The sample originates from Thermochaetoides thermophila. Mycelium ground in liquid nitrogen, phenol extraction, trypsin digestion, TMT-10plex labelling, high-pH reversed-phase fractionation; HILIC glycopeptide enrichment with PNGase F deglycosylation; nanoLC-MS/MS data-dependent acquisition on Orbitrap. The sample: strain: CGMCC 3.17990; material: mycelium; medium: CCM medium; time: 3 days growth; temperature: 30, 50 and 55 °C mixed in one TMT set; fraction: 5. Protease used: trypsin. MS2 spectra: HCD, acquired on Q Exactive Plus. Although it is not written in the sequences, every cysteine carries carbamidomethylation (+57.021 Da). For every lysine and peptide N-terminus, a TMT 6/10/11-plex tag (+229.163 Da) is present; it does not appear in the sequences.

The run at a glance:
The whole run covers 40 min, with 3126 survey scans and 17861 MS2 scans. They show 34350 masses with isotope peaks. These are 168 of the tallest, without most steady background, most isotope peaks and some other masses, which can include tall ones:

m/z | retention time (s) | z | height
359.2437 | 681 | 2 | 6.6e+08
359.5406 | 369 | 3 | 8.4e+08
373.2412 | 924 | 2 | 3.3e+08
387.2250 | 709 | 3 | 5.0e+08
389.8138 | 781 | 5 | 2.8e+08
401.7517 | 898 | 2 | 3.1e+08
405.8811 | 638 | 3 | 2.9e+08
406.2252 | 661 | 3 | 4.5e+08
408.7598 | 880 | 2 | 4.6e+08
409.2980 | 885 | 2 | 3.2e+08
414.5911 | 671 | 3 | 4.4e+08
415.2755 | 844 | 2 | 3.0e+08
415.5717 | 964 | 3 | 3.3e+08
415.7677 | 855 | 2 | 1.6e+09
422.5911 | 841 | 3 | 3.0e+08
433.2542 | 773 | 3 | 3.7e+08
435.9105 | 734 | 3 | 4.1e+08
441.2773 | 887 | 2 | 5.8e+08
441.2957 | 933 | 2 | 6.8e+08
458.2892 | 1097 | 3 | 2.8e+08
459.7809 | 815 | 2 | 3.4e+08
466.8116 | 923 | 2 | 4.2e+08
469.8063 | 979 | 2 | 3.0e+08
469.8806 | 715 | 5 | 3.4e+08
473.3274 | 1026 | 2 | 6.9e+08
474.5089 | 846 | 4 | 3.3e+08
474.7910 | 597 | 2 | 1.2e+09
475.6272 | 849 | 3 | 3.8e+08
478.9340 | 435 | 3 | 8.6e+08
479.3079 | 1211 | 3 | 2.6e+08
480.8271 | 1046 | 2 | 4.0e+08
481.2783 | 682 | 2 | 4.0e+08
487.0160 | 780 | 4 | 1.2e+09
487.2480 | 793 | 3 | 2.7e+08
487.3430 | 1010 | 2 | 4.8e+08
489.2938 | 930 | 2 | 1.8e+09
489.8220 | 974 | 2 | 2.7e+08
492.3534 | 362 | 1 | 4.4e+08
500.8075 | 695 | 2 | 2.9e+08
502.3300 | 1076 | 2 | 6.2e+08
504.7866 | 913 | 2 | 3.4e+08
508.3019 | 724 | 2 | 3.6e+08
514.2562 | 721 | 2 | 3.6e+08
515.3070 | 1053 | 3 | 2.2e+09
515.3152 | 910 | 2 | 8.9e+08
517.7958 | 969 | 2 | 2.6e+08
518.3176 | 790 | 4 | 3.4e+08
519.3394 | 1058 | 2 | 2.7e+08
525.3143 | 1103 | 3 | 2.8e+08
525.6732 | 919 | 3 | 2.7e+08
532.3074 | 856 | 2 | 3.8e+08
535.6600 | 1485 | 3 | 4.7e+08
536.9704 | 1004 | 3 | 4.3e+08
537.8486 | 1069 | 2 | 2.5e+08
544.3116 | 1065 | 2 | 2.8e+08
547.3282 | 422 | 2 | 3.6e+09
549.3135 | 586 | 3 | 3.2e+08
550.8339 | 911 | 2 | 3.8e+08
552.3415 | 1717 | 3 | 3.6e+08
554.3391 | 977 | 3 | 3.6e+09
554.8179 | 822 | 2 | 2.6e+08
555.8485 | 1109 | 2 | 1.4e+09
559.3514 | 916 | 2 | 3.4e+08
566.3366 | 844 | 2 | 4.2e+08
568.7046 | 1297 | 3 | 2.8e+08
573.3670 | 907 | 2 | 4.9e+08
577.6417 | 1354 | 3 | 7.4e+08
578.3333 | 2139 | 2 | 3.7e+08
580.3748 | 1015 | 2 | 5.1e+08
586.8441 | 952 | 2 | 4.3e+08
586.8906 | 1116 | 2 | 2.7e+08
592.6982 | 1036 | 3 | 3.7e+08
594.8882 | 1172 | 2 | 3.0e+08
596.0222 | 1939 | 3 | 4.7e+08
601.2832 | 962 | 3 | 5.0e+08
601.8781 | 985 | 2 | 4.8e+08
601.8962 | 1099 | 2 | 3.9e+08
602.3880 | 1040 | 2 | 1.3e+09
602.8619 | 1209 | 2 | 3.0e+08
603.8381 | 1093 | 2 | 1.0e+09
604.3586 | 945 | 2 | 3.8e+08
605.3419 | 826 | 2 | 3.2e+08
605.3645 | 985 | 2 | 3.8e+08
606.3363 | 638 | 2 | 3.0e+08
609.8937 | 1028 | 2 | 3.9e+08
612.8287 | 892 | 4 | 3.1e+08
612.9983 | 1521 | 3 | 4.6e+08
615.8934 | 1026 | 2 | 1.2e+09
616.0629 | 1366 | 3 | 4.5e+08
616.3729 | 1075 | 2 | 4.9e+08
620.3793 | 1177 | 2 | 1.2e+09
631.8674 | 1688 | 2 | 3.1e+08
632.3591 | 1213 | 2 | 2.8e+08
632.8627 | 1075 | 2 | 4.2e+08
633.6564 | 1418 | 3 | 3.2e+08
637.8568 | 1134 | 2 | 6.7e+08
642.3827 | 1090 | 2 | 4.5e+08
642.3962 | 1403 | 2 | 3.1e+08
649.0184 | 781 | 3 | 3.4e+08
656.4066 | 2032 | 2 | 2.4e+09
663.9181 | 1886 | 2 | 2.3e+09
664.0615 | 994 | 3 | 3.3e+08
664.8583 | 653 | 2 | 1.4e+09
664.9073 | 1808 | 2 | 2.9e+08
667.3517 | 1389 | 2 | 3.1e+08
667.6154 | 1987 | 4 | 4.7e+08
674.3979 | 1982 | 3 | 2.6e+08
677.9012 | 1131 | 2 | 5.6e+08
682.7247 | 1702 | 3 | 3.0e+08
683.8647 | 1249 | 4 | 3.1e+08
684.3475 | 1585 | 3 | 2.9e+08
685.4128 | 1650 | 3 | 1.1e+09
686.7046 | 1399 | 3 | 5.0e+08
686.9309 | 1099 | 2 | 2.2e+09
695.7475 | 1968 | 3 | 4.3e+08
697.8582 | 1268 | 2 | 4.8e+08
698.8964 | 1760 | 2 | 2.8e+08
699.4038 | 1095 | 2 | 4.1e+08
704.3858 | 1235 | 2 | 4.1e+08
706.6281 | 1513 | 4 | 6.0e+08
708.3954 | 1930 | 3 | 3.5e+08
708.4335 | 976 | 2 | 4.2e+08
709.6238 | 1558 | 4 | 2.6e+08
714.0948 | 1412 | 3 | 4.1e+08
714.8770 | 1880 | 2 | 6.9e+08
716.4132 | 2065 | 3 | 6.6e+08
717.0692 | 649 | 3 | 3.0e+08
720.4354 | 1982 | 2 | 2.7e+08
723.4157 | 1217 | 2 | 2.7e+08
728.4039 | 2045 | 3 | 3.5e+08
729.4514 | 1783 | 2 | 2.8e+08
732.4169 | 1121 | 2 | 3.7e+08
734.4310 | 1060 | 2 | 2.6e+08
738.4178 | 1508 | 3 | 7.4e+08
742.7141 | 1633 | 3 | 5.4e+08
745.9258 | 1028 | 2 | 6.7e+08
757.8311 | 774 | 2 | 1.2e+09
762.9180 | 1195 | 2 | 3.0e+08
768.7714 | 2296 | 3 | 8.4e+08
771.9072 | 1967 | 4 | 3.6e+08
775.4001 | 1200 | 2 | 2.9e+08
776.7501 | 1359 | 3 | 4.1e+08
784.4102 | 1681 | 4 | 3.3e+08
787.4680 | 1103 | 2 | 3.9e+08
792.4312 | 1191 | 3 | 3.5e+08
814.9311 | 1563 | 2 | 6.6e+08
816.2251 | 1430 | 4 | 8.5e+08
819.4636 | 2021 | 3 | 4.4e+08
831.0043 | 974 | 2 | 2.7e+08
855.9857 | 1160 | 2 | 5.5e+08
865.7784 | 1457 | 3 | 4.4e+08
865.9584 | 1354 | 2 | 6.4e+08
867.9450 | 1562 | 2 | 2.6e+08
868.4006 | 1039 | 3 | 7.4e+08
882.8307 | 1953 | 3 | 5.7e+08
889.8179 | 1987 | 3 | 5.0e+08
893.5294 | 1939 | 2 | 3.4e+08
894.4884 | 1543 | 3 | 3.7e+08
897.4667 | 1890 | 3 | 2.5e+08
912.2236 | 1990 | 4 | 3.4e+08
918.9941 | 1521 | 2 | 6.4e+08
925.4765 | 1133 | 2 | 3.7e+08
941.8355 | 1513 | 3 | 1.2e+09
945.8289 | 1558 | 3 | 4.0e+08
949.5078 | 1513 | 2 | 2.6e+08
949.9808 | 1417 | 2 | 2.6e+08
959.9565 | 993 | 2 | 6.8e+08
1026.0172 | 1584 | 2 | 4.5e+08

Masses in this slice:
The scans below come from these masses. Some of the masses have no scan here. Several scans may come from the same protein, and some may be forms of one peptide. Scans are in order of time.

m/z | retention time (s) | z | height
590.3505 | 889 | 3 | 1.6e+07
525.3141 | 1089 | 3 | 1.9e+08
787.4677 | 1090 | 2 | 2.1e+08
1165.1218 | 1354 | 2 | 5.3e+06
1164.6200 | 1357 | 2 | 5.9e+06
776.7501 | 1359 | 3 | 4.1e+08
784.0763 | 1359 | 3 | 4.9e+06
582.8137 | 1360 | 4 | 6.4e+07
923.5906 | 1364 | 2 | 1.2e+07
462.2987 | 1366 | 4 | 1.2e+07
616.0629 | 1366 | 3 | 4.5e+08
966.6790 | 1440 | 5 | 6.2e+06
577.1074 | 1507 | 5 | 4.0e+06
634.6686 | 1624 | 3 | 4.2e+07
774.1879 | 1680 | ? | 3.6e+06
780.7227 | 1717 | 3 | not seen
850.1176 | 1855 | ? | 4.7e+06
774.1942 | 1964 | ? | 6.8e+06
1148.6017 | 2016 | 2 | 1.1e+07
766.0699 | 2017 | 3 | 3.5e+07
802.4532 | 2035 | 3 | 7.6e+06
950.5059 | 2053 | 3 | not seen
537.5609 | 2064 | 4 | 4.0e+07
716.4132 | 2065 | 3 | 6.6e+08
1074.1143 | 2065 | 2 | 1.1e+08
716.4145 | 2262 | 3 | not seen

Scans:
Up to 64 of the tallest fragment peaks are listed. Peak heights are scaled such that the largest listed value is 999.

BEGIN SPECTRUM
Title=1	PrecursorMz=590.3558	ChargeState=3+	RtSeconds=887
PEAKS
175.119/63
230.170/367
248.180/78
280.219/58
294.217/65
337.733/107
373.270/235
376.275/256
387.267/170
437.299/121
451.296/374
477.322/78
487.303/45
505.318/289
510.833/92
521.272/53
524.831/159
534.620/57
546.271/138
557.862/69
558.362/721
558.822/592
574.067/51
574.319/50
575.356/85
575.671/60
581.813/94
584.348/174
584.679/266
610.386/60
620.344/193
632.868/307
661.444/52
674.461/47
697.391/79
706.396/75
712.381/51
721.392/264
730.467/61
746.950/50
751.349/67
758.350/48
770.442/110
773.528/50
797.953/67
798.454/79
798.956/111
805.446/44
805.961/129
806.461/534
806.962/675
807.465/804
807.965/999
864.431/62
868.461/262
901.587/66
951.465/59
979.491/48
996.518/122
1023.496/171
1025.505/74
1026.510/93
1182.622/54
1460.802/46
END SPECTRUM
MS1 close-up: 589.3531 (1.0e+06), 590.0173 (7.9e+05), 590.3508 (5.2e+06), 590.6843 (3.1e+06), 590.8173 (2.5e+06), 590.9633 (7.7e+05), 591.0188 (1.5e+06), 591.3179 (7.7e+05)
ID: KSVQFTDEK
Conf.: strong, 90%
Protein: Initiation factor 2 beta-like protein (CTHT_0051270, G0SDC3, Chaetomium thermophilum)
Fragment matches: 376.275 y1; 505.318 y2; 620.344 y3; 721.392 y4; 868.461 y5; 996.518 y6; 1182.622 y8; 294.217 b1++; 674.461 b2; 337.733 b2++; 773.528 b3; 387.267 b3++; 901.587 b4; 451.296 b4++; 524.831 b5++; 575.356 b6++; 632.868 b7++; 697.391 b8++; 487.303 y2-H2O; 979.491 y6-NH3; 584.348 parent-H2O+++; 584.679 parent-NH3+++; 230.170 cleaved tag

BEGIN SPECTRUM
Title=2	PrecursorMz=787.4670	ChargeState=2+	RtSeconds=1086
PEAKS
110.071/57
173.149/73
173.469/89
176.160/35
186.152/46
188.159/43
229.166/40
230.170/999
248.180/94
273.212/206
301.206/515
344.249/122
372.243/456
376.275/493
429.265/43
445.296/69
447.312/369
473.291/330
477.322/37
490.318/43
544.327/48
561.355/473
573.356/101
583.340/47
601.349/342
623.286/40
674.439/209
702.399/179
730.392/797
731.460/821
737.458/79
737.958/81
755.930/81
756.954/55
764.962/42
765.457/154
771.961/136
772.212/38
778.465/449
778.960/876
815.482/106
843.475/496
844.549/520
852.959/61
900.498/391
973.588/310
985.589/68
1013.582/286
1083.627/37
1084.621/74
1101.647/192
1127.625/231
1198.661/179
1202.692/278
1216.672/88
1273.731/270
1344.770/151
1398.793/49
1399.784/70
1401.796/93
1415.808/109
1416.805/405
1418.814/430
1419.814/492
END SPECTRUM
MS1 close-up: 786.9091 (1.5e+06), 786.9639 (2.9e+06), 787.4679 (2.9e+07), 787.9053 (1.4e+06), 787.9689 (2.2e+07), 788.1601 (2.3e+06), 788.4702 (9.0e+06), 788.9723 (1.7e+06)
ID: AATQELGLNAK
Conf.: very strong, 99%
Protein: ATP citrate synthase (CTHT_0015970, G0S248, Chaetomium thermophilum)
Fragment matches: 376.275 y1; 447.312 y2; 561.355 y3; 674.439 y4; 731.460 y5; 844.549 y6; 973.588 y7; 1101.647 y8; 1202.692 y9; 1273.731 y10; 301.206 b1; 372.243 b2; 473.291 b3; 601.349 b4; 730.392 b5; 843.475 b6; 900.498 b7; 1013.582 b8; 1127.625 b9; 1198.661 b10; 544.327 y3-NH3; 1083.627 y8-H2O; 1084.621 y8-NH3; 583.340 b4-H2O; 273.212 a1; 344.249 a2; 445.296 a3; 573.356 a4; 702.399 a5; 815.482 a6; 985.589 a8; 778.465 parent-H2O++; 778.960 parent-NH3++; 230.170 cleaved tag

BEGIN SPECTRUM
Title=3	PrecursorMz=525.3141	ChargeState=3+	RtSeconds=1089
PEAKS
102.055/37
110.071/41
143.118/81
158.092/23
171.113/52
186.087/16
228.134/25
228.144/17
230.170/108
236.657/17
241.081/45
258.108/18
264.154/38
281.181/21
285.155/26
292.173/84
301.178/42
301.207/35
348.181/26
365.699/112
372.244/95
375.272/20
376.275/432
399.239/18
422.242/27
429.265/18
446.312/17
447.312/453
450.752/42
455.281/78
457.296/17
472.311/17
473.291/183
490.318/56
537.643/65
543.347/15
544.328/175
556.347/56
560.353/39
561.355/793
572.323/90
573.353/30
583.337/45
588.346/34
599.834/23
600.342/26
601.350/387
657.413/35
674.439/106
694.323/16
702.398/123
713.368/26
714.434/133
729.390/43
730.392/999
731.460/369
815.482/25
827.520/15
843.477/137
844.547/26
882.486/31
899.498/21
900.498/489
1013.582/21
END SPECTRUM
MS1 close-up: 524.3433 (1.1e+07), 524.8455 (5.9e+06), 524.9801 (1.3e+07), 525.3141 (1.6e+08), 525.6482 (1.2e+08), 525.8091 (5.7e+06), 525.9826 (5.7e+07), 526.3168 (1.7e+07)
Same neutral mass as scan 2, in a different charge state and at about the same time. Recurring here: scan 2's b7, b8, y1, y2, y3, y4, y5 and y6.
ID: AATQELGLNAK
Conf.: very strong, 99%
Protein: ATP citrate synthase (CTHT_0015970, G0S248, Chaetomium thermophilum)
Fragment matches: 376.275 y1; 447.312 y2; 561.355 y3; 281.181 y3++; 674.439 y4; 731.460 y5; 844.547 y6; 301.207 b1; 372.244 b2; 473.291 b3; 601.350 b4; 730.392 b5; 843.477 b6; 900.498 b7; 1013.582 b8; 543.347 y3-H2O; 544.328 y3-NH3; 657.413 y4-NH3; 714.434 y5-NH3; 827.520 y6-NH3; 455.281 b3-H2O; 583.337 b4-H2O; 713.368 b5-NH3; 882.486 b7-H2O; 573.353 a4; 702.398 a5; 815.482 a6; 143.118 int(LG-CO); 158.092 int(NA-CO); 171.113 int(LG); 186.087 int(NA); 228.134 int(LN); 258.108 int(QE); 285.155 int(GLN); 102.055 imm. E; 230.170 cleaved tag

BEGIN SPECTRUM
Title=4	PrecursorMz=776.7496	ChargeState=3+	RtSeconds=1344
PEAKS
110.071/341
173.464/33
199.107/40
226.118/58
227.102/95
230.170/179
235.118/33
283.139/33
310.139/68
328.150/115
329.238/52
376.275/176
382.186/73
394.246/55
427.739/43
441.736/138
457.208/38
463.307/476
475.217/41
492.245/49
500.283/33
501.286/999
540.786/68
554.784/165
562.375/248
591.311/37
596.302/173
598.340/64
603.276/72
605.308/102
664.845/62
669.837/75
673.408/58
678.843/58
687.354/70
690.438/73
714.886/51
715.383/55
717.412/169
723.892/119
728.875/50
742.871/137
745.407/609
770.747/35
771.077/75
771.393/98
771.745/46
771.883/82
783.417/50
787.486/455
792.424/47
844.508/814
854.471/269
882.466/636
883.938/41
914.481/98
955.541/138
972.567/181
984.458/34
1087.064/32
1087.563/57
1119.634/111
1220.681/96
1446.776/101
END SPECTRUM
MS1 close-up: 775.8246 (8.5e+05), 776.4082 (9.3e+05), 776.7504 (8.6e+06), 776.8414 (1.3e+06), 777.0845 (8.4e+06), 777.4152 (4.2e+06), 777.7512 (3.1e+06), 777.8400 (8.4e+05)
ID: VGDPFHPETFQGPQVSK
Conf.: very strong, 99%
Protein: aldehyde dehydrogenase (NAD(+)) (CTHT_0006570, G0RYG1, Chaetomium thermophilum)
Fragment matches: 376.275 y1; 463.307 y2; 562.375 y3; 690.438 y4; 787.486 y5; 394.246 y5++; 844.508 y6; 972.567 y7; 1119.634 y8; 1220.681 y9; 1446.776 y11; 723.892 y11++; 792.424 y12++; 914.481 y14++; 329.238 b1; 501.286 b3; 598.340 b4; 745.407 b5; 882.466 b6; 441.736 b6++; 554.784 b8++; 605.308 b9++; 678.843 b10++; 742.871 b11++; 883.938 b14++; 673.408 y4-NH3; 955.541 y7-NH3; 714.886 y11-H2O++; 715.383 y11-NH3++; 783.417 y12-H2O++; 596.302 b9-H2O++; 669.837 b10-H2O++; 717.412 a5; 854.471 a6; 770.747 parent-H2O+++; 771.077 parent-NH3+++; 199.107 int(PE-CO); 226.118 int(PQ); 227.102 int(PE); 235.118 int(HP); 283.139 int(QGP); 310.139 int(PET-H2O); 328.150 int(PET); 382.186 int(PFH); 475.217 int(PETF); 603.276 int(PETFQ); 110.071 imm. H; 230.170 cleaved tag

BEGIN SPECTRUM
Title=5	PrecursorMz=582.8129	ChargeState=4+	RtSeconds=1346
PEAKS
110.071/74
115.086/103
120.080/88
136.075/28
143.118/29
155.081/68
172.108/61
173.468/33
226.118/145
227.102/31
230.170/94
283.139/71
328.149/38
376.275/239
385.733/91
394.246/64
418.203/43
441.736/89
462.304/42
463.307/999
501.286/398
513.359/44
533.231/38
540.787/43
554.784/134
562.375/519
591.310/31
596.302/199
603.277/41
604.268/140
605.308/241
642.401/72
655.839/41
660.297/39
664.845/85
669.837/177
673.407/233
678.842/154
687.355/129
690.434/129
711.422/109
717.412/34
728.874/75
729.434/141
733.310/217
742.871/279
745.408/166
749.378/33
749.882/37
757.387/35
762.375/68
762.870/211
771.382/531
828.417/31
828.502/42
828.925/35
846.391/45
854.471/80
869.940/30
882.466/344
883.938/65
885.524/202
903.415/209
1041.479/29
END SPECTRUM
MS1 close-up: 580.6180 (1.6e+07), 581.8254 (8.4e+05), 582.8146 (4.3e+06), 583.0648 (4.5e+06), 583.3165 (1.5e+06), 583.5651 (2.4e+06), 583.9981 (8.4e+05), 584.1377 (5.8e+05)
Same neutral mass as scan 4, at another charge and at about the same time. Shared peaks include that scan's b10++, b11++, b14++, y1, y2, y3, y4 and y5++.
ID: VGDPFHPETFQGPQVSK
Conf.: very strong, 99%
Protein: aldehyde dehydrogenase (NAD(+)) (CTHT_0006570, G0RYG1, Chaetomium thermophilum)
Fragment matches: 376.275 y1; 463.307 y2; 562.375 y3; 690.434 y4; 394.246 y5++; 501.286 b3; 745.408 b5; 882.466 b6; 441.736 b6++; 554.784 b8++; 605.308 b9++; 678.842 b10++; 742.871 b11++; 771.382 b12++; 883.938 b14++; 673.407 y4-NH3; 385.733 y5-NH3++; 596.302 b9-H2O++; 669.837 b10-H2O++; 762.375 b12-H2O++; 762.870 b12-NH3++; 717.412 a5; 854.471 a6; 155.081 int(GP); 226.118 int(PQ); 227.102 int(PE); 283.139 int(QGP); 328.149 int(PET); 603.277 int(PETFQ); 660.297 int(PETFQG); 110.071 imm. H; 120.080 imm. F; 230.170 cleaved tag

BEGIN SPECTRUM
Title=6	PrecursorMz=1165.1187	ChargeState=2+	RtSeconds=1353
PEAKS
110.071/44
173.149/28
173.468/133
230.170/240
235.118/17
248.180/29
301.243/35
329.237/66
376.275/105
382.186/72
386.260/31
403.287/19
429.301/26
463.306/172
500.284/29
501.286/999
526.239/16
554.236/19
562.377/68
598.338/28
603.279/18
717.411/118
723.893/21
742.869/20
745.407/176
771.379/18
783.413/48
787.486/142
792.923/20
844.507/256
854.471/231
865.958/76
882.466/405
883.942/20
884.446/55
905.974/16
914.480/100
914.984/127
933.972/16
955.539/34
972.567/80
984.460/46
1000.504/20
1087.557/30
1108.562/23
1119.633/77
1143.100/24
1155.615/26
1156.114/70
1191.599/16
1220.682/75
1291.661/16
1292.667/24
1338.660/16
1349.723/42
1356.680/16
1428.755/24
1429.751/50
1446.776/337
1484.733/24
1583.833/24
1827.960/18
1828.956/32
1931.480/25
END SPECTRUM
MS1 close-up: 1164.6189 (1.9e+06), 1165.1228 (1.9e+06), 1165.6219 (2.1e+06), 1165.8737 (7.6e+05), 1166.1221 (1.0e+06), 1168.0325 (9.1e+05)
ID: VGDPFHPETFQGPQVSK with an M+1 precursor
Conf.: very strong, 99%
Protein: aldehyde dehydrogenase (NAD(+)) (CTHT_0006570, G0RYG1, Chaetomium thermophilum)
Fragment matches: 376.275 y1; 463.306 y2; 562.377 y3; 787.486 y5; 844.507 y6; 972.567 y7; 1119.633 y8; 1220.682 y9; 1349.723 y10; 1446.776 y11; 723.893 y11++; 1583.833 y12; 865.958 y13++; 1827.960 y14; 914.480 y14++; 1000.504 y16++; 329.237 b1; 386.260 b2; 501.286 b3; 598.338 b4; 745.407 b5; 882.466 b6; 1108.562 b8; 1356.680 b10; 1484.733 b11; 742.869 b11++; 771.379 b12++; 883.942 b14++; 955.539 y7-NH3; 1428.755 y11-H2O; 1429.751 y11-NH3; 783.413 y12-H2O++; 905.974 y14-NH3++; 1191.599 b9-H2O; 1338.660 b10-H2O; 301.243 a1; 717.411 a5; 854.471 a6; 1155.615 parent-H2O++; 1156.114 parent-NH3++; 235.118 int(HP); 382.186 int(PFH); 603.279 int(PETFQ); 110.071 imm. H; 230.170 cleaved tag; 884.446 b14++ iso1; 914.984 y14++ iso1; 1828.956 y14 iso1

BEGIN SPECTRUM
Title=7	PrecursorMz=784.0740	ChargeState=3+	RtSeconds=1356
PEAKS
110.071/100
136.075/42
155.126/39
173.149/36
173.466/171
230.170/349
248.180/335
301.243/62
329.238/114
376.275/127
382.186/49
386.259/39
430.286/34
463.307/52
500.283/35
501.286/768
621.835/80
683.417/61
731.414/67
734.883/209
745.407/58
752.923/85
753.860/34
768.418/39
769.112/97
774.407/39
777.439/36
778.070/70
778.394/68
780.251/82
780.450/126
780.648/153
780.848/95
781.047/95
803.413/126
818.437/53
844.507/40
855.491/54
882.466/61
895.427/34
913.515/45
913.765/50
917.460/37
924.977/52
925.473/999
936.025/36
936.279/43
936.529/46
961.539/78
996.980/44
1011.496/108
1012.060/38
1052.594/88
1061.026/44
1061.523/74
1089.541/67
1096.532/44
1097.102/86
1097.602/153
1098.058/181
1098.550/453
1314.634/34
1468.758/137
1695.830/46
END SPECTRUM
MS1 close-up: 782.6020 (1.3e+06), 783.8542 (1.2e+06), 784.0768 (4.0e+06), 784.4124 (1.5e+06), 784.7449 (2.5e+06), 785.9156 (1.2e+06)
Relative to scan 4, this peptide measures about 21.97 Da heavier. Recurring here: that scan's b1, b3, b5, b6, y1, y2 and y6. Shifted by that mass, divided by the ion's charge: scan 4's b11++ to 753.860, y11 to 1468.758, y11++ to 734.883, y12++ to 803.413, y14++ to 925.473.
ID: VGDPFHPETFQGPQVSK + a sodium ion in place of a proton (+21.982 Da) (site open)
Conf.: strong, 90%
Protein: aldehyde dehydrogenase (NAD(+)) (CTHT_0006570, G0RYG1, Chaetomium thermophilum)
Fragment matches: 376.275 y1; 463.307 y2; 844.507 y6; 1468.758 y11; 734.883 y11++; 803.413 y12++; 925.473 y14++; 1011.496 y16++; 329.238 b1; 386.259 b2; 501.286 b3; 745.407 b5; 882.466 b6; 753.860 b11++; 301.243 a1; 778.070 parent-H2O+++; 778.394 parent-NH3+++; 382.186 int(PFH); 110.071 imm. H; 230.170 cleaved tag

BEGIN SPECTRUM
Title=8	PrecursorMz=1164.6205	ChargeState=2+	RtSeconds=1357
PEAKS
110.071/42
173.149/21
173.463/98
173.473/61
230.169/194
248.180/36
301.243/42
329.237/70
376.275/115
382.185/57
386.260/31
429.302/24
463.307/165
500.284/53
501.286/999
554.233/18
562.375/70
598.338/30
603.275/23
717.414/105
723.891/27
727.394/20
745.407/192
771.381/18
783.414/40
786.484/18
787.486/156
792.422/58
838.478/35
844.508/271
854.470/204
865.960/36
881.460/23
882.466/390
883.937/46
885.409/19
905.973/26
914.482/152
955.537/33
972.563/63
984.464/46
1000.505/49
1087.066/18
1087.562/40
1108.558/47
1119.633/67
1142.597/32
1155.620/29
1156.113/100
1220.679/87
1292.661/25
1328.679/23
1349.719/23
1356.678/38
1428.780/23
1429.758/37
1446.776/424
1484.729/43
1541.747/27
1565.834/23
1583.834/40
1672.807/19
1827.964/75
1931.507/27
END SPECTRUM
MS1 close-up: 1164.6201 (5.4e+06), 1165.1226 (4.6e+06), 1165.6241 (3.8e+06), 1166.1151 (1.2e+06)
Same neutral mass as scan 4, in a different charge state and at about the same time. Recurring here: that scan's y6, y7, y8, y9, y11, y11++, y12++ and y14++.
ID: VGDPFHPETFQGPQVSK
Conf.: very strong, 99%
Protein: aldehyde dehydrogenase (NAD(+)) (CTHT_0006570, G0RYG1, Chaetomium thermophilum)
Fragment matches: 376.275 y1; 463.307 y2; 562.375 y3; 787.486 y5; 844.508 y6; 972.563 y7; 1119.633 y8; 1220.679 y9; 1349.719 y10; 1446.776 y11; 723.891 y11++; 1583.834 y12; 792.422 y12++; 865.960 y13++; 1827.964 y14; 914.482 y14++; 1000.505 y16++; 329.237 b1; 386.260 b2; 501.286 b3; 598.338 b4; 745.407 b5; 882.466 b6; 1108.558 b8; 1356.678 b10; 1484.729 b11; 1541.747 b12; 771.381 b12++; 883.937 b14++; 955.537 y7-NH3; 1429.758 y11-NH3; 1565.834 y12-H2O; 783.414 y12-H2O++; 905.973 y14-NH3++; 727.394 b5-H2O; 301.243 a1; 717.414 a5; 854.470 a6; 1328.679 a10; 1155.620 parent-H2O++; 1156.113 parent-NH3++; 382.185 int(PFH); 603.275 int(PETFQ); 110.071 imm. H; 230.169 cleaved tag

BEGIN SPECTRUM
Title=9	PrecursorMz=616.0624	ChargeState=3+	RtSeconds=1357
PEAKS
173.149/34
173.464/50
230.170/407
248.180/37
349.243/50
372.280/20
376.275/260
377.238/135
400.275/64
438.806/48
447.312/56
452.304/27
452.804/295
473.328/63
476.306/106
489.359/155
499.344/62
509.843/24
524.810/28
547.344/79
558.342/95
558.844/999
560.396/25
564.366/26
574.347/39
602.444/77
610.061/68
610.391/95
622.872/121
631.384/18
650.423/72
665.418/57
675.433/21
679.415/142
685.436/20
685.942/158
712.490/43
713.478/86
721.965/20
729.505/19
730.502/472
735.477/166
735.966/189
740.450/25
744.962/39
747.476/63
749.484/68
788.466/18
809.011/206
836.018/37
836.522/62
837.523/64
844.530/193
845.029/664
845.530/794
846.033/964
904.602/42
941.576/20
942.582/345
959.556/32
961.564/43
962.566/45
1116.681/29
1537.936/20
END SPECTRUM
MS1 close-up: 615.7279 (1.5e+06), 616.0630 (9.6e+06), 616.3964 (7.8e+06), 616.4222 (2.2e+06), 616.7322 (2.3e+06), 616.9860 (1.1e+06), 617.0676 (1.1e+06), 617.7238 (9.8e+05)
ID: FVAKPDQLIK
Conf.: very strong, 99%
Protein: ATP citrate synthase (CTHT_0015970, G0S248, Chaetomium thermophilum)
Fragment matches: 376.275 y1; 489.359 y2; 602.444 y3; 730.502 y4; 845.530 y5; 942.582 y6; 650.423 y7++; 685.942 y8++; 735.477 y9++; 377.238 b1; 476.306 b2; 547.344 b3; 904.602 b4; 452.804 b4++; 1116.681 b6; 558.844 b6++; 622.872 b7++; 679.415 b8++; 712.490 y4-H2O; 713.478 y4-NH3; 349.243 a1; 610.061 parent-H2O+++; 610.391 parent-NH3+++; 230.170 cleaved tag

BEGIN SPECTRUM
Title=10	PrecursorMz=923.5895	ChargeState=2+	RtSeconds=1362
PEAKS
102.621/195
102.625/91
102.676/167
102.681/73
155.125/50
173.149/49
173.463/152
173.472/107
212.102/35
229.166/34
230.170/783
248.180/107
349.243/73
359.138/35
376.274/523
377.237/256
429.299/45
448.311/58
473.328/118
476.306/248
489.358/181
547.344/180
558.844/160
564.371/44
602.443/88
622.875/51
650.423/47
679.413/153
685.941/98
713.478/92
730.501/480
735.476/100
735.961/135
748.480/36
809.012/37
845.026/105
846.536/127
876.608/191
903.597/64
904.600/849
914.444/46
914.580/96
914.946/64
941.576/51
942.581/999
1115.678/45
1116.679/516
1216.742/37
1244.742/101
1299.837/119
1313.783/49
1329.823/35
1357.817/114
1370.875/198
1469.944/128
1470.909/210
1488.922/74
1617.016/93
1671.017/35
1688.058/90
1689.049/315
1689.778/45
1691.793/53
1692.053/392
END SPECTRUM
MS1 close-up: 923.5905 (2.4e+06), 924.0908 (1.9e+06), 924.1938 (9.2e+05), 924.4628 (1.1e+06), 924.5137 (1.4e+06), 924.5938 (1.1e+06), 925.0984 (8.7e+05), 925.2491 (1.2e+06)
Same neutral mass as scan 9, in a different charge state and at about the same time. Recurring here: scan 9's y1, y2, y3, y4, y6, y7++, y8++ and y9++.
ID: FVAKPDQLIK
Conf.: very strong, 99%
Protein: ATP citrate synthase (CTHT_0015970, G0S248, Chaetomium thermophilum)
Fragment matches: 376.274 y1; 489.358 y2; 602.443 y3; 730.501 y4; 942.581 y6; 1299.837 y7; 650.423 y7++; 1370.875 y8; 685.941 y8++; 1469.944 y9; 735.476 y9++; 377.237 b1; 476.306 b2; 547.344 b3; 904.600 b4; 1116.679 b6; 558.844 b6++; 1244.742 b7; 622.875 b7++; 1357.817 b8; 679.413 b8++; 1470.909 b9; 735.961 b9++; 713.478 y4-NH3; 349.243 a1; 448.311 a2; 876.608 a4; 1216.742 a7; 1329.823 a8; 914.580 parent-H2O++; 429.299 int(AK); 230.170 cleaved tag

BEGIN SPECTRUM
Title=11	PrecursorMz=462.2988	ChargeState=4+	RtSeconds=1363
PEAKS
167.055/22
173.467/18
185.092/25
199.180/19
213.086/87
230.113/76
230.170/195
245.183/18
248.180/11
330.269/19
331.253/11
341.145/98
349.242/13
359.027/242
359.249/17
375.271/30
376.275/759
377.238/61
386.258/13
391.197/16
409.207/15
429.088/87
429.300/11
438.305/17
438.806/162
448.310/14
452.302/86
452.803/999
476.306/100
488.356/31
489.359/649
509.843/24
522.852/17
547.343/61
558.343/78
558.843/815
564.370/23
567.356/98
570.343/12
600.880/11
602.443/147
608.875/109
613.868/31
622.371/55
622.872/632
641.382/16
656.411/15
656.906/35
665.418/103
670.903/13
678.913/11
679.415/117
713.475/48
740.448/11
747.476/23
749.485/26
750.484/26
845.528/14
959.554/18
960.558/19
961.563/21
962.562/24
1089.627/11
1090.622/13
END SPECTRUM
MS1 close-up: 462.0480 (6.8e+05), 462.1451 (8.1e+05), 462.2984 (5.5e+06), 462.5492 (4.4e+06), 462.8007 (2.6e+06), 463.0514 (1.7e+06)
Same neutral mass as scan 9, at another charge and at about the same time. Shared peaks include that scan's b4++, b6++, b7++, b8++, y1, y2, y3 and y5.
ID: FVAKPDQLIK
Conf.: very strong, 99%
Protein: ATP citrate synthase (CTHT_0015970, G0S248, Chaetomium thermophilum)
Fragment matches: 376.275 y1; 489.359 y2; 245.183 y2++; 602.443 y3; 845.528 y5; 377.238 b1; 476.306 b2; 547.343 b3; 452.803 b4++; 558.843 b6++; 622.872 b7++; 679.415 b8++; 359.249 y1-NH3; 713.475 y4-NH3; 613.868 b7-H2O++; 670.903 b8-NH3++; 349.242 a1; 448.310 a2; 185.092 int(PD-CO); 213.086 int(PD); 341.145 int(PDQ); 429.300 int(AK); 570.343 int(KPD); 641.382 int(AKPD); 230.170 cleaved tag

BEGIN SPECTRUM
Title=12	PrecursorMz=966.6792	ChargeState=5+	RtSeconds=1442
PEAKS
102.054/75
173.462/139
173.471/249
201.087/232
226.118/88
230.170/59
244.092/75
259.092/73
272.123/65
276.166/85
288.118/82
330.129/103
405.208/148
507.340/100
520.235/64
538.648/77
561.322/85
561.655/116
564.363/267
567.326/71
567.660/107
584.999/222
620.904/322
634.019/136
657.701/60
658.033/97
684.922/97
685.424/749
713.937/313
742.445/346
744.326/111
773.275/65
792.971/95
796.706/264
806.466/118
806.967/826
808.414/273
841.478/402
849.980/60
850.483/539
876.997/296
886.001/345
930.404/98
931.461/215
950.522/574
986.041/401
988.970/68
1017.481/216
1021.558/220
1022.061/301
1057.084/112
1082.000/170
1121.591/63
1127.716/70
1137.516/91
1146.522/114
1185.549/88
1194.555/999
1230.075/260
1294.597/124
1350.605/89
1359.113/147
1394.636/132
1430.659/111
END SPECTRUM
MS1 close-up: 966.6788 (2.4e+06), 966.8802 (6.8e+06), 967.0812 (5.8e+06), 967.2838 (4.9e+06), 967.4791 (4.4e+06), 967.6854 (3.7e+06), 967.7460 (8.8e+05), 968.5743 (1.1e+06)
ID: KLEALNLEGGESAEAAAEEAPQEGDMDKGTGIWSHDETR
Conf.: very strong, 99%
Protein: Initiation factor 2 beta-like protein (CTHT_0051270, G0SDC3, Chaetomium thermophilum)
Fragment matches: 276.166 y2; 405.208 y3; 520.235 y4; 744.326 y6; 930.404 y7; 808.414 y12++; 931.461 y14++; 988.970 y15++; 1017.481 y16++; 1082.000 y17++; 1194.555 y19++; 796.706 y19+++; 1230.075 y20++; 1294.597 y21++; 1359.113 y22++; 1394.636 y23++; 507.340 b5++; 1127.716 b6; 564.363 b6++; 620.904 b7++; 685.424 b8++; 713.937 b9++; 742.445 b10++; 806.967 b11++; 850.483 b12++; 886.001 b13++; 950.522 b14++; 986.041 b15++; 1021.558 b16++; 1057.084 b17++; 1121.591 b18++; 1137.516 y18-NH3++; 1185.549 y19-H2O++; 1350.605 y22-NH3++; 841.478 b12-H2O++; 876.997 b13-H2O++; 201.087 int(EA); 226.118 int(PQ); 244.092 int(EGG); 259.092 int(EE); 272.123 int(AEA); 288.118 int(ESA); 330.129 int(AEE); 102.054 imm. E; 230.170 cleaved tag; 1022.061 b16++ iso1

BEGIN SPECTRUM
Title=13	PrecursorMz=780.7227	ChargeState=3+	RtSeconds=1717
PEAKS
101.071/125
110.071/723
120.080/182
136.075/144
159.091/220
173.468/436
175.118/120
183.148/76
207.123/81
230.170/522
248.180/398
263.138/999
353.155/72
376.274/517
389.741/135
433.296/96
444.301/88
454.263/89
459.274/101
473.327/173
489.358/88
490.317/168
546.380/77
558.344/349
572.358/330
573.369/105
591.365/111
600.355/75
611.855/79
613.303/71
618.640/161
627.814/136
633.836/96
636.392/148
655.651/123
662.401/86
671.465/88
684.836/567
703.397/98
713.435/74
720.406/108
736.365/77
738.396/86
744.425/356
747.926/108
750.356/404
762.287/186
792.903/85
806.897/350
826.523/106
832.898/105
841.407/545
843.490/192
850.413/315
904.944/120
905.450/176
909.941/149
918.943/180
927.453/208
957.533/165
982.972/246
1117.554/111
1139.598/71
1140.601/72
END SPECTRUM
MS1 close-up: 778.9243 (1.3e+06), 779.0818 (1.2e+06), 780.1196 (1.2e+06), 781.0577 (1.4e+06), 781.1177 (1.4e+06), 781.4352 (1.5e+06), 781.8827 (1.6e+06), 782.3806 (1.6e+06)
ID: AGTVWVNCHNMLSHQLPF
Conf.: very strong, 99%
Protein: aldehyde dehydrogenase (NAD(+)) (CTHT_0006570, G0RYG1, Chaetomium thermophilum)
Fragment matches: 263.138 y2; 459.274 b3; 558.344 b4; 744.425 b5; 843.490 b6; 957.533 b7; 1117.554 b8; 627.814 b9++; 684.836 b10++; 750.356 b11++; 806.897 b12++; 850.413 b13++; 918.943 b14++; 982.972 b15++; 841.407 b13-H2O++; 909.941 b14-H2O++; 353.155 int(SHQ); 101.071 imm. Q; 110.071 imm. H; 120.080 imm. F; 159.091 imm. W; 230.170 cleaved tag

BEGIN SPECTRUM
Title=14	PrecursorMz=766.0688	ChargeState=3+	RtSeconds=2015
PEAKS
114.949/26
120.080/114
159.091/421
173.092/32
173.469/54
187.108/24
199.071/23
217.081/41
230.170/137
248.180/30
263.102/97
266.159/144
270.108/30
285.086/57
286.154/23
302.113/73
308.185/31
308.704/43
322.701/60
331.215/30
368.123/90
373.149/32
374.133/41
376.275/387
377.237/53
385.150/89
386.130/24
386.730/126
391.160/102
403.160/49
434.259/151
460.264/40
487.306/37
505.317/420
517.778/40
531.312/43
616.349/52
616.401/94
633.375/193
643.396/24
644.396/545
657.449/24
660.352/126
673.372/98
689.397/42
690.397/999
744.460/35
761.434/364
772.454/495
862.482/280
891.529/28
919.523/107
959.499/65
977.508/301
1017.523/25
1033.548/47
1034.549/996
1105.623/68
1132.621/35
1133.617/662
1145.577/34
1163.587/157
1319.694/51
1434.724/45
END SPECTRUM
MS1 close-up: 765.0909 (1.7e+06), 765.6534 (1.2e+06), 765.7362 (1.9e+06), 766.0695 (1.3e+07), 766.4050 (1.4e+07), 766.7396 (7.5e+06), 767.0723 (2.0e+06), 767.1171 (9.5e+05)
ID: FGPIQFDVWDTAGQEK
Conf.: very strong, 99%
Protein: GTP-binding nuclear protein (CTHT_0053970, G0SBL1, Chaetomium thermophilum)
Fragment matches: 376.275 y1; 505.317 y2; 633.375 y3; 690.397 y4; 761.434 y5; 862.482 y6; 977.508 y7; 1163.587 y8; 377.237 b1; 434.259 b2; 531.312 b3; 644.396 b4; 772.454 b5; 919.523 b6; 1034.549 b7; 1133.617 b8; 1319.694 b9; 1434.724 b10; 487.306 y2-H2O; 616.349 y3-NH3; 308.185 y3-H2O++; 673.372 y4-NH3; 959.499 y7-H2O; 1145.577 y8-H2O; 1017.523 b7-NH3; 616.401 a4; 744.460 a5; 891.529 a6; 1105.623 a8; 173.092 int(TA); 199.071 int(DT-H2O); 217.081 int(DT); 263.102 int(FD); 286.154 int(VW); 302.113 int(WD); 385.150 int(WDT-H2O); 391.160 int(QFD); 403.160 int(WDT); 120.080 imm. F; 159.091 imm. W; 230.170 cleaved tag

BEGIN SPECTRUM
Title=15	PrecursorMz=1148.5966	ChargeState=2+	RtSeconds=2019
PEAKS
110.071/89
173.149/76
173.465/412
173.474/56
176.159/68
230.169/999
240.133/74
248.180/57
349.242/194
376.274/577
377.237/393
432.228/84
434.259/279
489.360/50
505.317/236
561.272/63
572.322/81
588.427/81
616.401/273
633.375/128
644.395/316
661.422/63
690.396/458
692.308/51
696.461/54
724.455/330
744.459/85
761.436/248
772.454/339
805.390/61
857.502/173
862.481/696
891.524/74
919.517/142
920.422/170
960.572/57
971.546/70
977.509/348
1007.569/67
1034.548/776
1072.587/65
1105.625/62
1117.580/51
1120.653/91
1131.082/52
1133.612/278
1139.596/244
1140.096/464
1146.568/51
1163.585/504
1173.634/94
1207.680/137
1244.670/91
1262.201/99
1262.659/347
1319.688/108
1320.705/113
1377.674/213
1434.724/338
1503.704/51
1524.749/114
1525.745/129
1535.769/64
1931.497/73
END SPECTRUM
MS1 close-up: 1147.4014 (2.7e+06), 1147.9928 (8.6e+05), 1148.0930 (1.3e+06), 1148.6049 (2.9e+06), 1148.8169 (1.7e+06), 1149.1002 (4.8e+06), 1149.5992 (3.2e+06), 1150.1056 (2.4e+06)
Same neutral mass as scan 14, in a different charge state and at about the same time. Recurring here: that scan's y1, y2, y3, y4, y5, y6, y7 and y8.
ID: FGPIQFDVWDTAGQEK
Conf.: very strong, 99%
Protein: GTP-binding nuclear protein (CTHT_0053970, G0SBL1, Chaetomium thermophilum)
Fragment matches: 376.274 y1; 505.317 y2; 633.375 y3; 690.396 y4; 761.436 y5; 862.481 y6; 977.509 y7; 1163.585 y8; 1262.659 y9; 1377.674 y10; 1524.749 y11; 377.237 b1; 434.259 b2; 644.395 b4; 772.454 b5; 919.517 b6; 1034.548 b7; 1133.612 b8; 1319.688 b9; 1434.724 b10; 1535.769 b11; 1146.568 y8-NH3; 349.242 a1; 616.401 a4; 744.459 a5; 891.524 a6; 1105.625 a8; 1139.596 parent-H2O++; 1140.096 parent-NH3++; 230.169 cleaved tag; 1525.745 y11 iso1

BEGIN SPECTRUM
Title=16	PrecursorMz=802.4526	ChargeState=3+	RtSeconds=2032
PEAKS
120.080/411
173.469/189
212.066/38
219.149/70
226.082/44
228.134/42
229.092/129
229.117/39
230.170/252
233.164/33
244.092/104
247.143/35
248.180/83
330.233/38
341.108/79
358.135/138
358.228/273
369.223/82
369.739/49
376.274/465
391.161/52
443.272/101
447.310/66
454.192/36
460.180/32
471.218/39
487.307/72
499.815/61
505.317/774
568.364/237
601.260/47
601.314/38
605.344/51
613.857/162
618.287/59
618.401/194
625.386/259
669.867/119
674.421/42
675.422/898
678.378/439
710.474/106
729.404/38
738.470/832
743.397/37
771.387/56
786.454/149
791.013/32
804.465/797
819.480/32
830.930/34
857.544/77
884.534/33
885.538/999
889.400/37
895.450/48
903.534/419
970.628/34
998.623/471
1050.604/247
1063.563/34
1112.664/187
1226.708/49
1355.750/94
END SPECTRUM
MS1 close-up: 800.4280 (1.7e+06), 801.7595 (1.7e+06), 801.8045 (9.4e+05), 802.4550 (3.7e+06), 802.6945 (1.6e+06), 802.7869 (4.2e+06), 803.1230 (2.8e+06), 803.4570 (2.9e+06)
ID: QPIGLFINNEFVEGIEK
Conf.: very strong, 99%
Protein: aldehyde dehydrogenase (NAD(+)) (CTHT_0006570, G0RYG1, Chaetomium thermophilum)
Fragment matches: 376.274 y1; 505.317 y2; 618.401 y3; 675.422 y4; 804.465 y5; 903.534 y6; 1050.604 y7; 358.228 b1; 568.364 b3; 625.386 b4; 738.470 b5; 885.538 b6; 998.623 b7; 1112.664 b8; 1226.708 b9; 1355.750 b10; 487.307 y2-H2O; 786.454 y5-H2O; 330.233 a1; 710.474 a5; 857.544 a6; 970.628 a7; 219.149 int(FV-CO); 226.082 int(NE-H2O); 228.134 int(IN); 229.092 int(NN); 229.117 int(VE); 244.092 int(NE); 247.143 int(FV); 358.135 int(NNE); 391.161 int(NEF); 471.218 int(INNE); 120.080 imm. F; 230.170 cleaved tag

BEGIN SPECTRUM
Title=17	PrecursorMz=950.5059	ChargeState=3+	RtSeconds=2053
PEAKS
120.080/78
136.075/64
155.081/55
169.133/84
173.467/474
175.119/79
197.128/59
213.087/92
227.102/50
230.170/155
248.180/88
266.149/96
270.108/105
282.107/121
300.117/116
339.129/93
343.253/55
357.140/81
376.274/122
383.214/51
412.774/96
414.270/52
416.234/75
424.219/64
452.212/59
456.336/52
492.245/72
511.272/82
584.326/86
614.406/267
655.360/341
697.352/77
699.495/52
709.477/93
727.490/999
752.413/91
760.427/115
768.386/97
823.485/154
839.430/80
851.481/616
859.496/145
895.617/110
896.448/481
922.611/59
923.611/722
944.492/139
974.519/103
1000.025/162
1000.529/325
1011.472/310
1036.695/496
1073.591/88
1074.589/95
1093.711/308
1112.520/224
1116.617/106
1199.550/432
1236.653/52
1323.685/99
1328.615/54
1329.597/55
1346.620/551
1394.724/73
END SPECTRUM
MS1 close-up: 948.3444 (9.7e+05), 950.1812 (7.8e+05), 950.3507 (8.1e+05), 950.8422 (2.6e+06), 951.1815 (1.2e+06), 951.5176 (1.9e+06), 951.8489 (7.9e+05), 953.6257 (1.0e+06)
ID: DAPAAPVPPAPELASYVDVGLSQISR
Conf.: strong, 90%
Protein: Uncharacterized protein (CTHT_0024420, G0S5D5, Chaetomium thermophilum)
Fragment matches: 175.119 y1; 760.427 y7; 859.496 y8; 974.519 y9; 1073.591 y10; 1236.653 y11; 1323.685 y12; 1394.724 y13; 1000.025 y19++; 416.234 b2; 584.326 b4; 655.360 b5; 752.413 b6; 851.481 b7; 1116.617 b10; 823.485 a7; 266.149 int(PPA); 492.245 int(PPAPE); 136.075 imm. Y; 230.170 cleaved tag; 1000.529 y19++ iso1; 1074.589 y10 iso1

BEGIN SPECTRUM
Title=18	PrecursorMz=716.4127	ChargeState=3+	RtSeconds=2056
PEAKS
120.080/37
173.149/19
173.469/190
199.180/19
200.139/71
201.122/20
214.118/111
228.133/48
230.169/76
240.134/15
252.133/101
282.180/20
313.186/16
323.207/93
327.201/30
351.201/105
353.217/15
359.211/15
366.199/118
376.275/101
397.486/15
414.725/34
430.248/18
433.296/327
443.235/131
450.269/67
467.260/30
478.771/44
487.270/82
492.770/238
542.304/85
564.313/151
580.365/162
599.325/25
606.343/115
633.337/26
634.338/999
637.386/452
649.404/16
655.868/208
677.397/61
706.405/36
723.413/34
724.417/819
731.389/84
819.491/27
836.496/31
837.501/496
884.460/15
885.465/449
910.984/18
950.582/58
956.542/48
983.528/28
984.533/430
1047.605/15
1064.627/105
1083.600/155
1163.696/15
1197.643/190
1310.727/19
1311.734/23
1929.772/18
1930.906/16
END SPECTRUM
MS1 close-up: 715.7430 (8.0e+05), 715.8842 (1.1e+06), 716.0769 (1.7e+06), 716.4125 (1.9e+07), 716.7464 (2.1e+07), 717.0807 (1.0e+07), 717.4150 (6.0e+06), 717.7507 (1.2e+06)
ID: EAGFPPGVVNIISGFGK
Conf.: very strong, 99%
Protein: aldehyde dehydrogenase (NAD(+)) (CTHT_0006570, G0RYG1, Chaetomium thermophilum)
Fragment matches: 376.275 y1; 433.296 y2; 580.365 y3; 637.386 y4; 724.417 y5; 837.501 y6; 950.582 y7; 1064.627 y8; 1163.696 y9; 359.211 b1; 430.248 b2; 487.270 b3; 634.338 b4; 731.389 b5; 885.465 b7; 984.533 b8; 1083.600 b9; 1197.643 b10; 1310.727 b11; 706.405 y5-H2O; 819.491 y6-H2O; 1047.605 y8-NH3; 606.343 a4; 956.542 a8; 200.139 int(NI-CO); 201.122 int(IS); 214.118 int(VN); 228.133 int(NI); 252.133 int(PPG); 313.186 int(VVN); 327.201 int(VNI); 351.201 int(PPGV); 353.217 int(PGVV); 450.269 int(PPGVV); 467.260 int(PGVVN); 564.313 int(PPGVVN); 120.080 imm. F; 230.169 cleaved tag; 1311.734 b11 iso1

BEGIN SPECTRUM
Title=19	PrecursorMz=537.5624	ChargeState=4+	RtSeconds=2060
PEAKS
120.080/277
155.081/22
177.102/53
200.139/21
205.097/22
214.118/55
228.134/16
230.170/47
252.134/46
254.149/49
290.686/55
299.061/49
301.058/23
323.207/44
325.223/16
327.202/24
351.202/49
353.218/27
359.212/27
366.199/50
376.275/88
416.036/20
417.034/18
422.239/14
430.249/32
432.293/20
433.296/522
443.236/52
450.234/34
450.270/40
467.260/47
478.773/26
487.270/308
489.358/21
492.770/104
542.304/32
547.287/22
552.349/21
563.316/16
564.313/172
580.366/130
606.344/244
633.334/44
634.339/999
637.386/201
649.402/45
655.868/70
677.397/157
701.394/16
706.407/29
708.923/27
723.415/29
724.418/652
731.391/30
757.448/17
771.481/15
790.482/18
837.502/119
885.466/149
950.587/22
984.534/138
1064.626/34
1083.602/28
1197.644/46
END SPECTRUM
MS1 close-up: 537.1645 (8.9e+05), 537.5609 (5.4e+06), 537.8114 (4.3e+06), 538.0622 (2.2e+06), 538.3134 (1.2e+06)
The same neutral mass as scan 18, at another charge and at about the same time. The peaks in common include that scan's y1, y2, y3, y4, y5, y6, y7 and y8.
ID: EAGFPPGVVNIISGFGK
Conf.: very strong, 99%
Protein: aldehyde dehydrogenase (NAD(+)) (CTHT_0006570, G0RYG1, Chaetomium thermophilum)
Fragment matches: 376.275 y1; 433.296 y2; 580.366 y3; 290.686 y3++; 637.386 y4; 724.418 y5; 837.502 y6; 950.587 y7; 1064.626 y8; 708.923 y12++; 757.448 y13++; 359.212 b1; 430.249 b2; 487.270 b3; 634.339 b4; 731.391 b5; 885.466 b7; 984.534 b8; 1083.602 b9; 1197.644 b10; 706.407 y5-H2O; 606.344 a4; 155.081 int(PG); 177.102 int(GF-CO); 200.139 int(NI-CO); 205.097 int(GF); 214.118 int(VN); 228.134 int(NI); 252.134 int(PPG); 254.149 int(PGV); 327.202 int(VNI); 351.202 int(PPGV); 353.218 int(PGVV); 450.270 int(PPGVV); 467.260 int(PGVVN); 564.313 int(PPGVVN); 120.080 imm. F; 230.170 cleaved tag

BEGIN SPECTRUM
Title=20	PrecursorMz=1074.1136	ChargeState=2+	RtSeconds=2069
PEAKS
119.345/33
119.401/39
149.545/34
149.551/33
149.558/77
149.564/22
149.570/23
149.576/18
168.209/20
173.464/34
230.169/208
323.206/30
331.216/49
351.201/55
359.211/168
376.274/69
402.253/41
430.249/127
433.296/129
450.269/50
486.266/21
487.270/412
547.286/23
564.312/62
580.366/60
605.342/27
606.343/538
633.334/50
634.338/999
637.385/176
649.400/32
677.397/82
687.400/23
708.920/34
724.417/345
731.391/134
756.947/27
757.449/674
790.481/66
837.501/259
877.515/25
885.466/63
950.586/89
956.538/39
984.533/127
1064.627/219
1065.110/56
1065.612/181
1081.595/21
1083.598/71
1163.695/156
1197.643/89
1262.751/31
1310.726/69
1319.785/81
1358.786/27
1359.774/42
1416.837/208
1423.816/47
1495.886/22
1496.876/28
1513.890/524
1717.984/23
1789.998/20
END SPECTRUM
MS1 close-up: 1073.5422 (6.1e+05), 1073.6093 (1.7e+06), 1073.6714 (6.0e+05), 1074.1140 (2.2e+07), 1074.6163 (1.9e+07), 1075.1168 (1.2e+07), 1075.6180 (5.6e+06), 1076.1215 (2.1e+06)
Same neutral mass as scan 18, at another charge and at about the same time. Recurring here: scan 18's y2, y3, y4, y5, y6, y7, y8 and y9.
ID: EAGFPPGVVNIISGFGK
Conf.: very strong, 99%
Protein: aldehyde dehydrogenase (NAD(+)) (CTHT_0006570, G0RYG1, Chaetomium thermophilum)
Fragment matches: 376.274 y1; 433.296 y2; 580.366 y3; 637.385 y4; 724.417 y5; 837.501 y6; 950.586 y7; 1064.627 y8; 1163.695 y9; 1319.785 y11; 1416.837 y12; 708.920 y12++; 1513.890 y13; 757.449 y13++; 1717.984 y15; 359.211 b1; 430.249 b2; 487.270 b3; 634.338 b4; 731.391 b5; 885.466 b7; 984.533 b8; 1083.598 b9; 1197.643 b10; 1310.726 b11; 1423.816 b12; 1495.886 y13-H2O; 1496.876 y13-NH3; 331.216 a1; 402.253 a2; 606.343 a4; 956.538 a8; 1065.110 parent-H2O++; 351.201 int(PPGV); 450.269 int(PPGVV); 564.312 int(PPGVVN); 230.169 cleaved tag

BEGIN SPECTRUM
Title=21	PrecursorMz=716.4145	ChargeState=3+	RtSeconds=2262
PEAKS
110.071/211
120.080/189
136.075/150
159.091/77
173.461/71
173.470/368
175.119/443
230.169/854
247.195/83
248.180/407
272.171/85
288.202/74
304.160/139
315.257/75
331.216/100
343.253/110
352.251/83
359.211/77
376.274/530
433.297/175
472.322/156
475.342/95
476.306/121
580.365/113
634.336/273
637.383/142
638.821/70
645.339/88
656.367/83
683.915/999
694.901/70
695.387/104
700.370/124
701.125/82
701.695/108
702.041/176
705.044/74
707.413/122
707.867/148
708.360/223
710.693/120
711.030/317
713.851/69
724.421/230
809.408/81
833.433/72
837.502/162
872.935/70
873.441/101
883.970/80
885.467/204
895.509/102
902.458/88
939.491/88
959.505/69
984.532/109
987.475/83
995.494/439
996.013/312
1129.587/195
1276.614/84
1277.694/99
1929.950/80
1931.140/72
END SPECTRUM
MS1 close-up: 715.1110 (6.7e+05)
Same neutral mass as scan 19, in a different charge state, but 3 min later. The peaks in common include that scan's b7, b8, y1, y2, y3, y4, y5 and y6.
ID: EAGFPPGVVNIISGFGK
Conf.: very strong, 99%
Protein: aldehyde dehydrogenase (NAD(+)) (CTHT_0006570, G0RYG1, Chaetomium thermophilum)
Fragment matches: 376.274 y1; 433.297 y2; 580.365 y3; 637.383 y4; 724.421 y5; 837.502 y6; 359.211 b1; 634.336 b4; 885.467 b7; 984.532 b8; 331.216 a1; 120.080 imm. F; 230.169 cleaved tag

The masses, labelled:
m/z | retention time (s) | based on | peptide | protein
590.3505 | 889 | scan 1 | KSVQFTDEK | Initiation factor 2 beta-like protein (G0SDC3)
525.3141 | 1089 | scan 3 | AATQELGLNAK | ATP citrate synthase (G0S248)
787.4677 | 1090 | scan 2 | AATQELGLNAK | ATP citrate synthase (G0S248)
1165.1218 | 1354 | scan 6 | VGDPFHPETFQGPQVSK with an M+1 precursor | aldehyde dehydrogenase (NAD(+)) (G0RYG1)
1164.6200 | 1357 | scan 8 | VGDPFHPETFQGPQVSK | aldehyde dehydrogenase (NAD(+)) (G0RYG1)
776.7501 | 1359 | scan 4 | VGDPFHPETFQGPQVSK | aldehyde dehydrogenase (NAD(+)) (G0RYG1)
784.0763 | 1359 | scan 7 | VGDPFHPETFQGPQVSK with a sodium ion in place of a proton (+21.982 Da); the site is not settled | aldehyde dehydrogenase (NAD(+)) (G0RYG1)
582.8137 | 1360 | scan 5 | VGDPFHPETFQGPQVSK | aldehyde dehydrogenase (NAD(+)) (G0RYG1)
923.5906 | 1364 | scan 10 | FVAKPDQLIK | ATP citrate synthase (G0S248)
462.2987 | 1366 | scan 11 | FVAKPDQLIK | ATP citrate synthase (G0S248)
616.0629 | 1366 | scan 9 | FVAKPDQLIK | ATP citrate synthase (G0S248)
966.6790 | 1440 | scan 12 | KLEALNLEGGESAEAAAEEAPQEGDMDKGTGIWSHDETR | Initiation factor 2 beta-like protein (G0SDC3)
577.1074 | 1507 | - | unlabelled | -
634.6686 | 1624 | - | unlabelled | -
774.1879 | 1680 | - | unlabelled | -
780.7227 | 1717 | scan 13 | AGTVWVNCHNMLSHQLPF | aldehyde dehydrogenase (NAD(+)) (G0RYG1)
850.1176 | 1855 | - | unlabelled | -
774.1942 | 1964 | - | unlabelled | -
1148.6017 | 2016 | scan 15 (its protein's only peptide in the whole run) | FGPIQFDVWDTAGQEK | GTP-binding nuclear protein (G0SBL1) (rests on one peptide)
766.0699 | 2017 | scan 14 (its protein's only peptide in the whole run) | FGPIQFDVWDTAGQEK | GTP-binding nuclear protein (G0SBL1) (rests on one peptide)
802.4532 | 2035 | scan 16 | QPIGLFINNEFVEGIEK | aldehyde dehydrogenase (NAD(+)) (G0RYG1)
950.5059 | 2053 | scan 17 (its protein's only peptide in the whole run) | DAPAAPVPPAPELASYVDVGLSQISR | Uncharacterized protein (G0S5D5) (rests on one peptide)
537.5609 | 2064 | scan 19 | EAGFPPGVVNIISGFGK | aldehyde dehydrogenase (NAD(+)) (G0RYG1)
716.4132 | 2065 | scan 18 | EAGFPPGVVNIISGFGK | aldehyde dehydrogenase (NAD(+)) (G0RYG1)
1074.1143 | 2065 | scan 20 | EAGFPPGVVNIISGFGK | aldehyde dehydrogenase (NAD(+)) (G0RYG1)
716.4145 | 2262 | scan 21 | EAGFPPGVVNIISGFGK | aldehyde dehydrogenase (NAD(+)) (G0RYG1)

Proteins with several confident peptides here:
- Scans 1 and 12: 2 peptides of Initiation factor 2 beta-like protein (CTHT_0051270, G0SDC3, Chaetomium thermophilum). These scans cover residues 15-23 and 146-184 of its 343 residues.
- Scans 2, 3, 9, 10 and 11: 2 peptides of ATP citrate synthase (CTHT_0015970, G0S248, Chaetomium thermophilum). These scans cover residues 74-83 and 448-458 of its 489 residues.
- Scans 4, 5, 6, 7, 8, 13, 16, 18, 19, 20 and 21: 4 peptides of aldehyde dehydrogenase (NAD(+)) (CTHT_0006570, G0RYG1, Chaetomium thermophilum). These scans cover residues 111-127, 300-316, 421-437 and 538-555 of its 590 residues.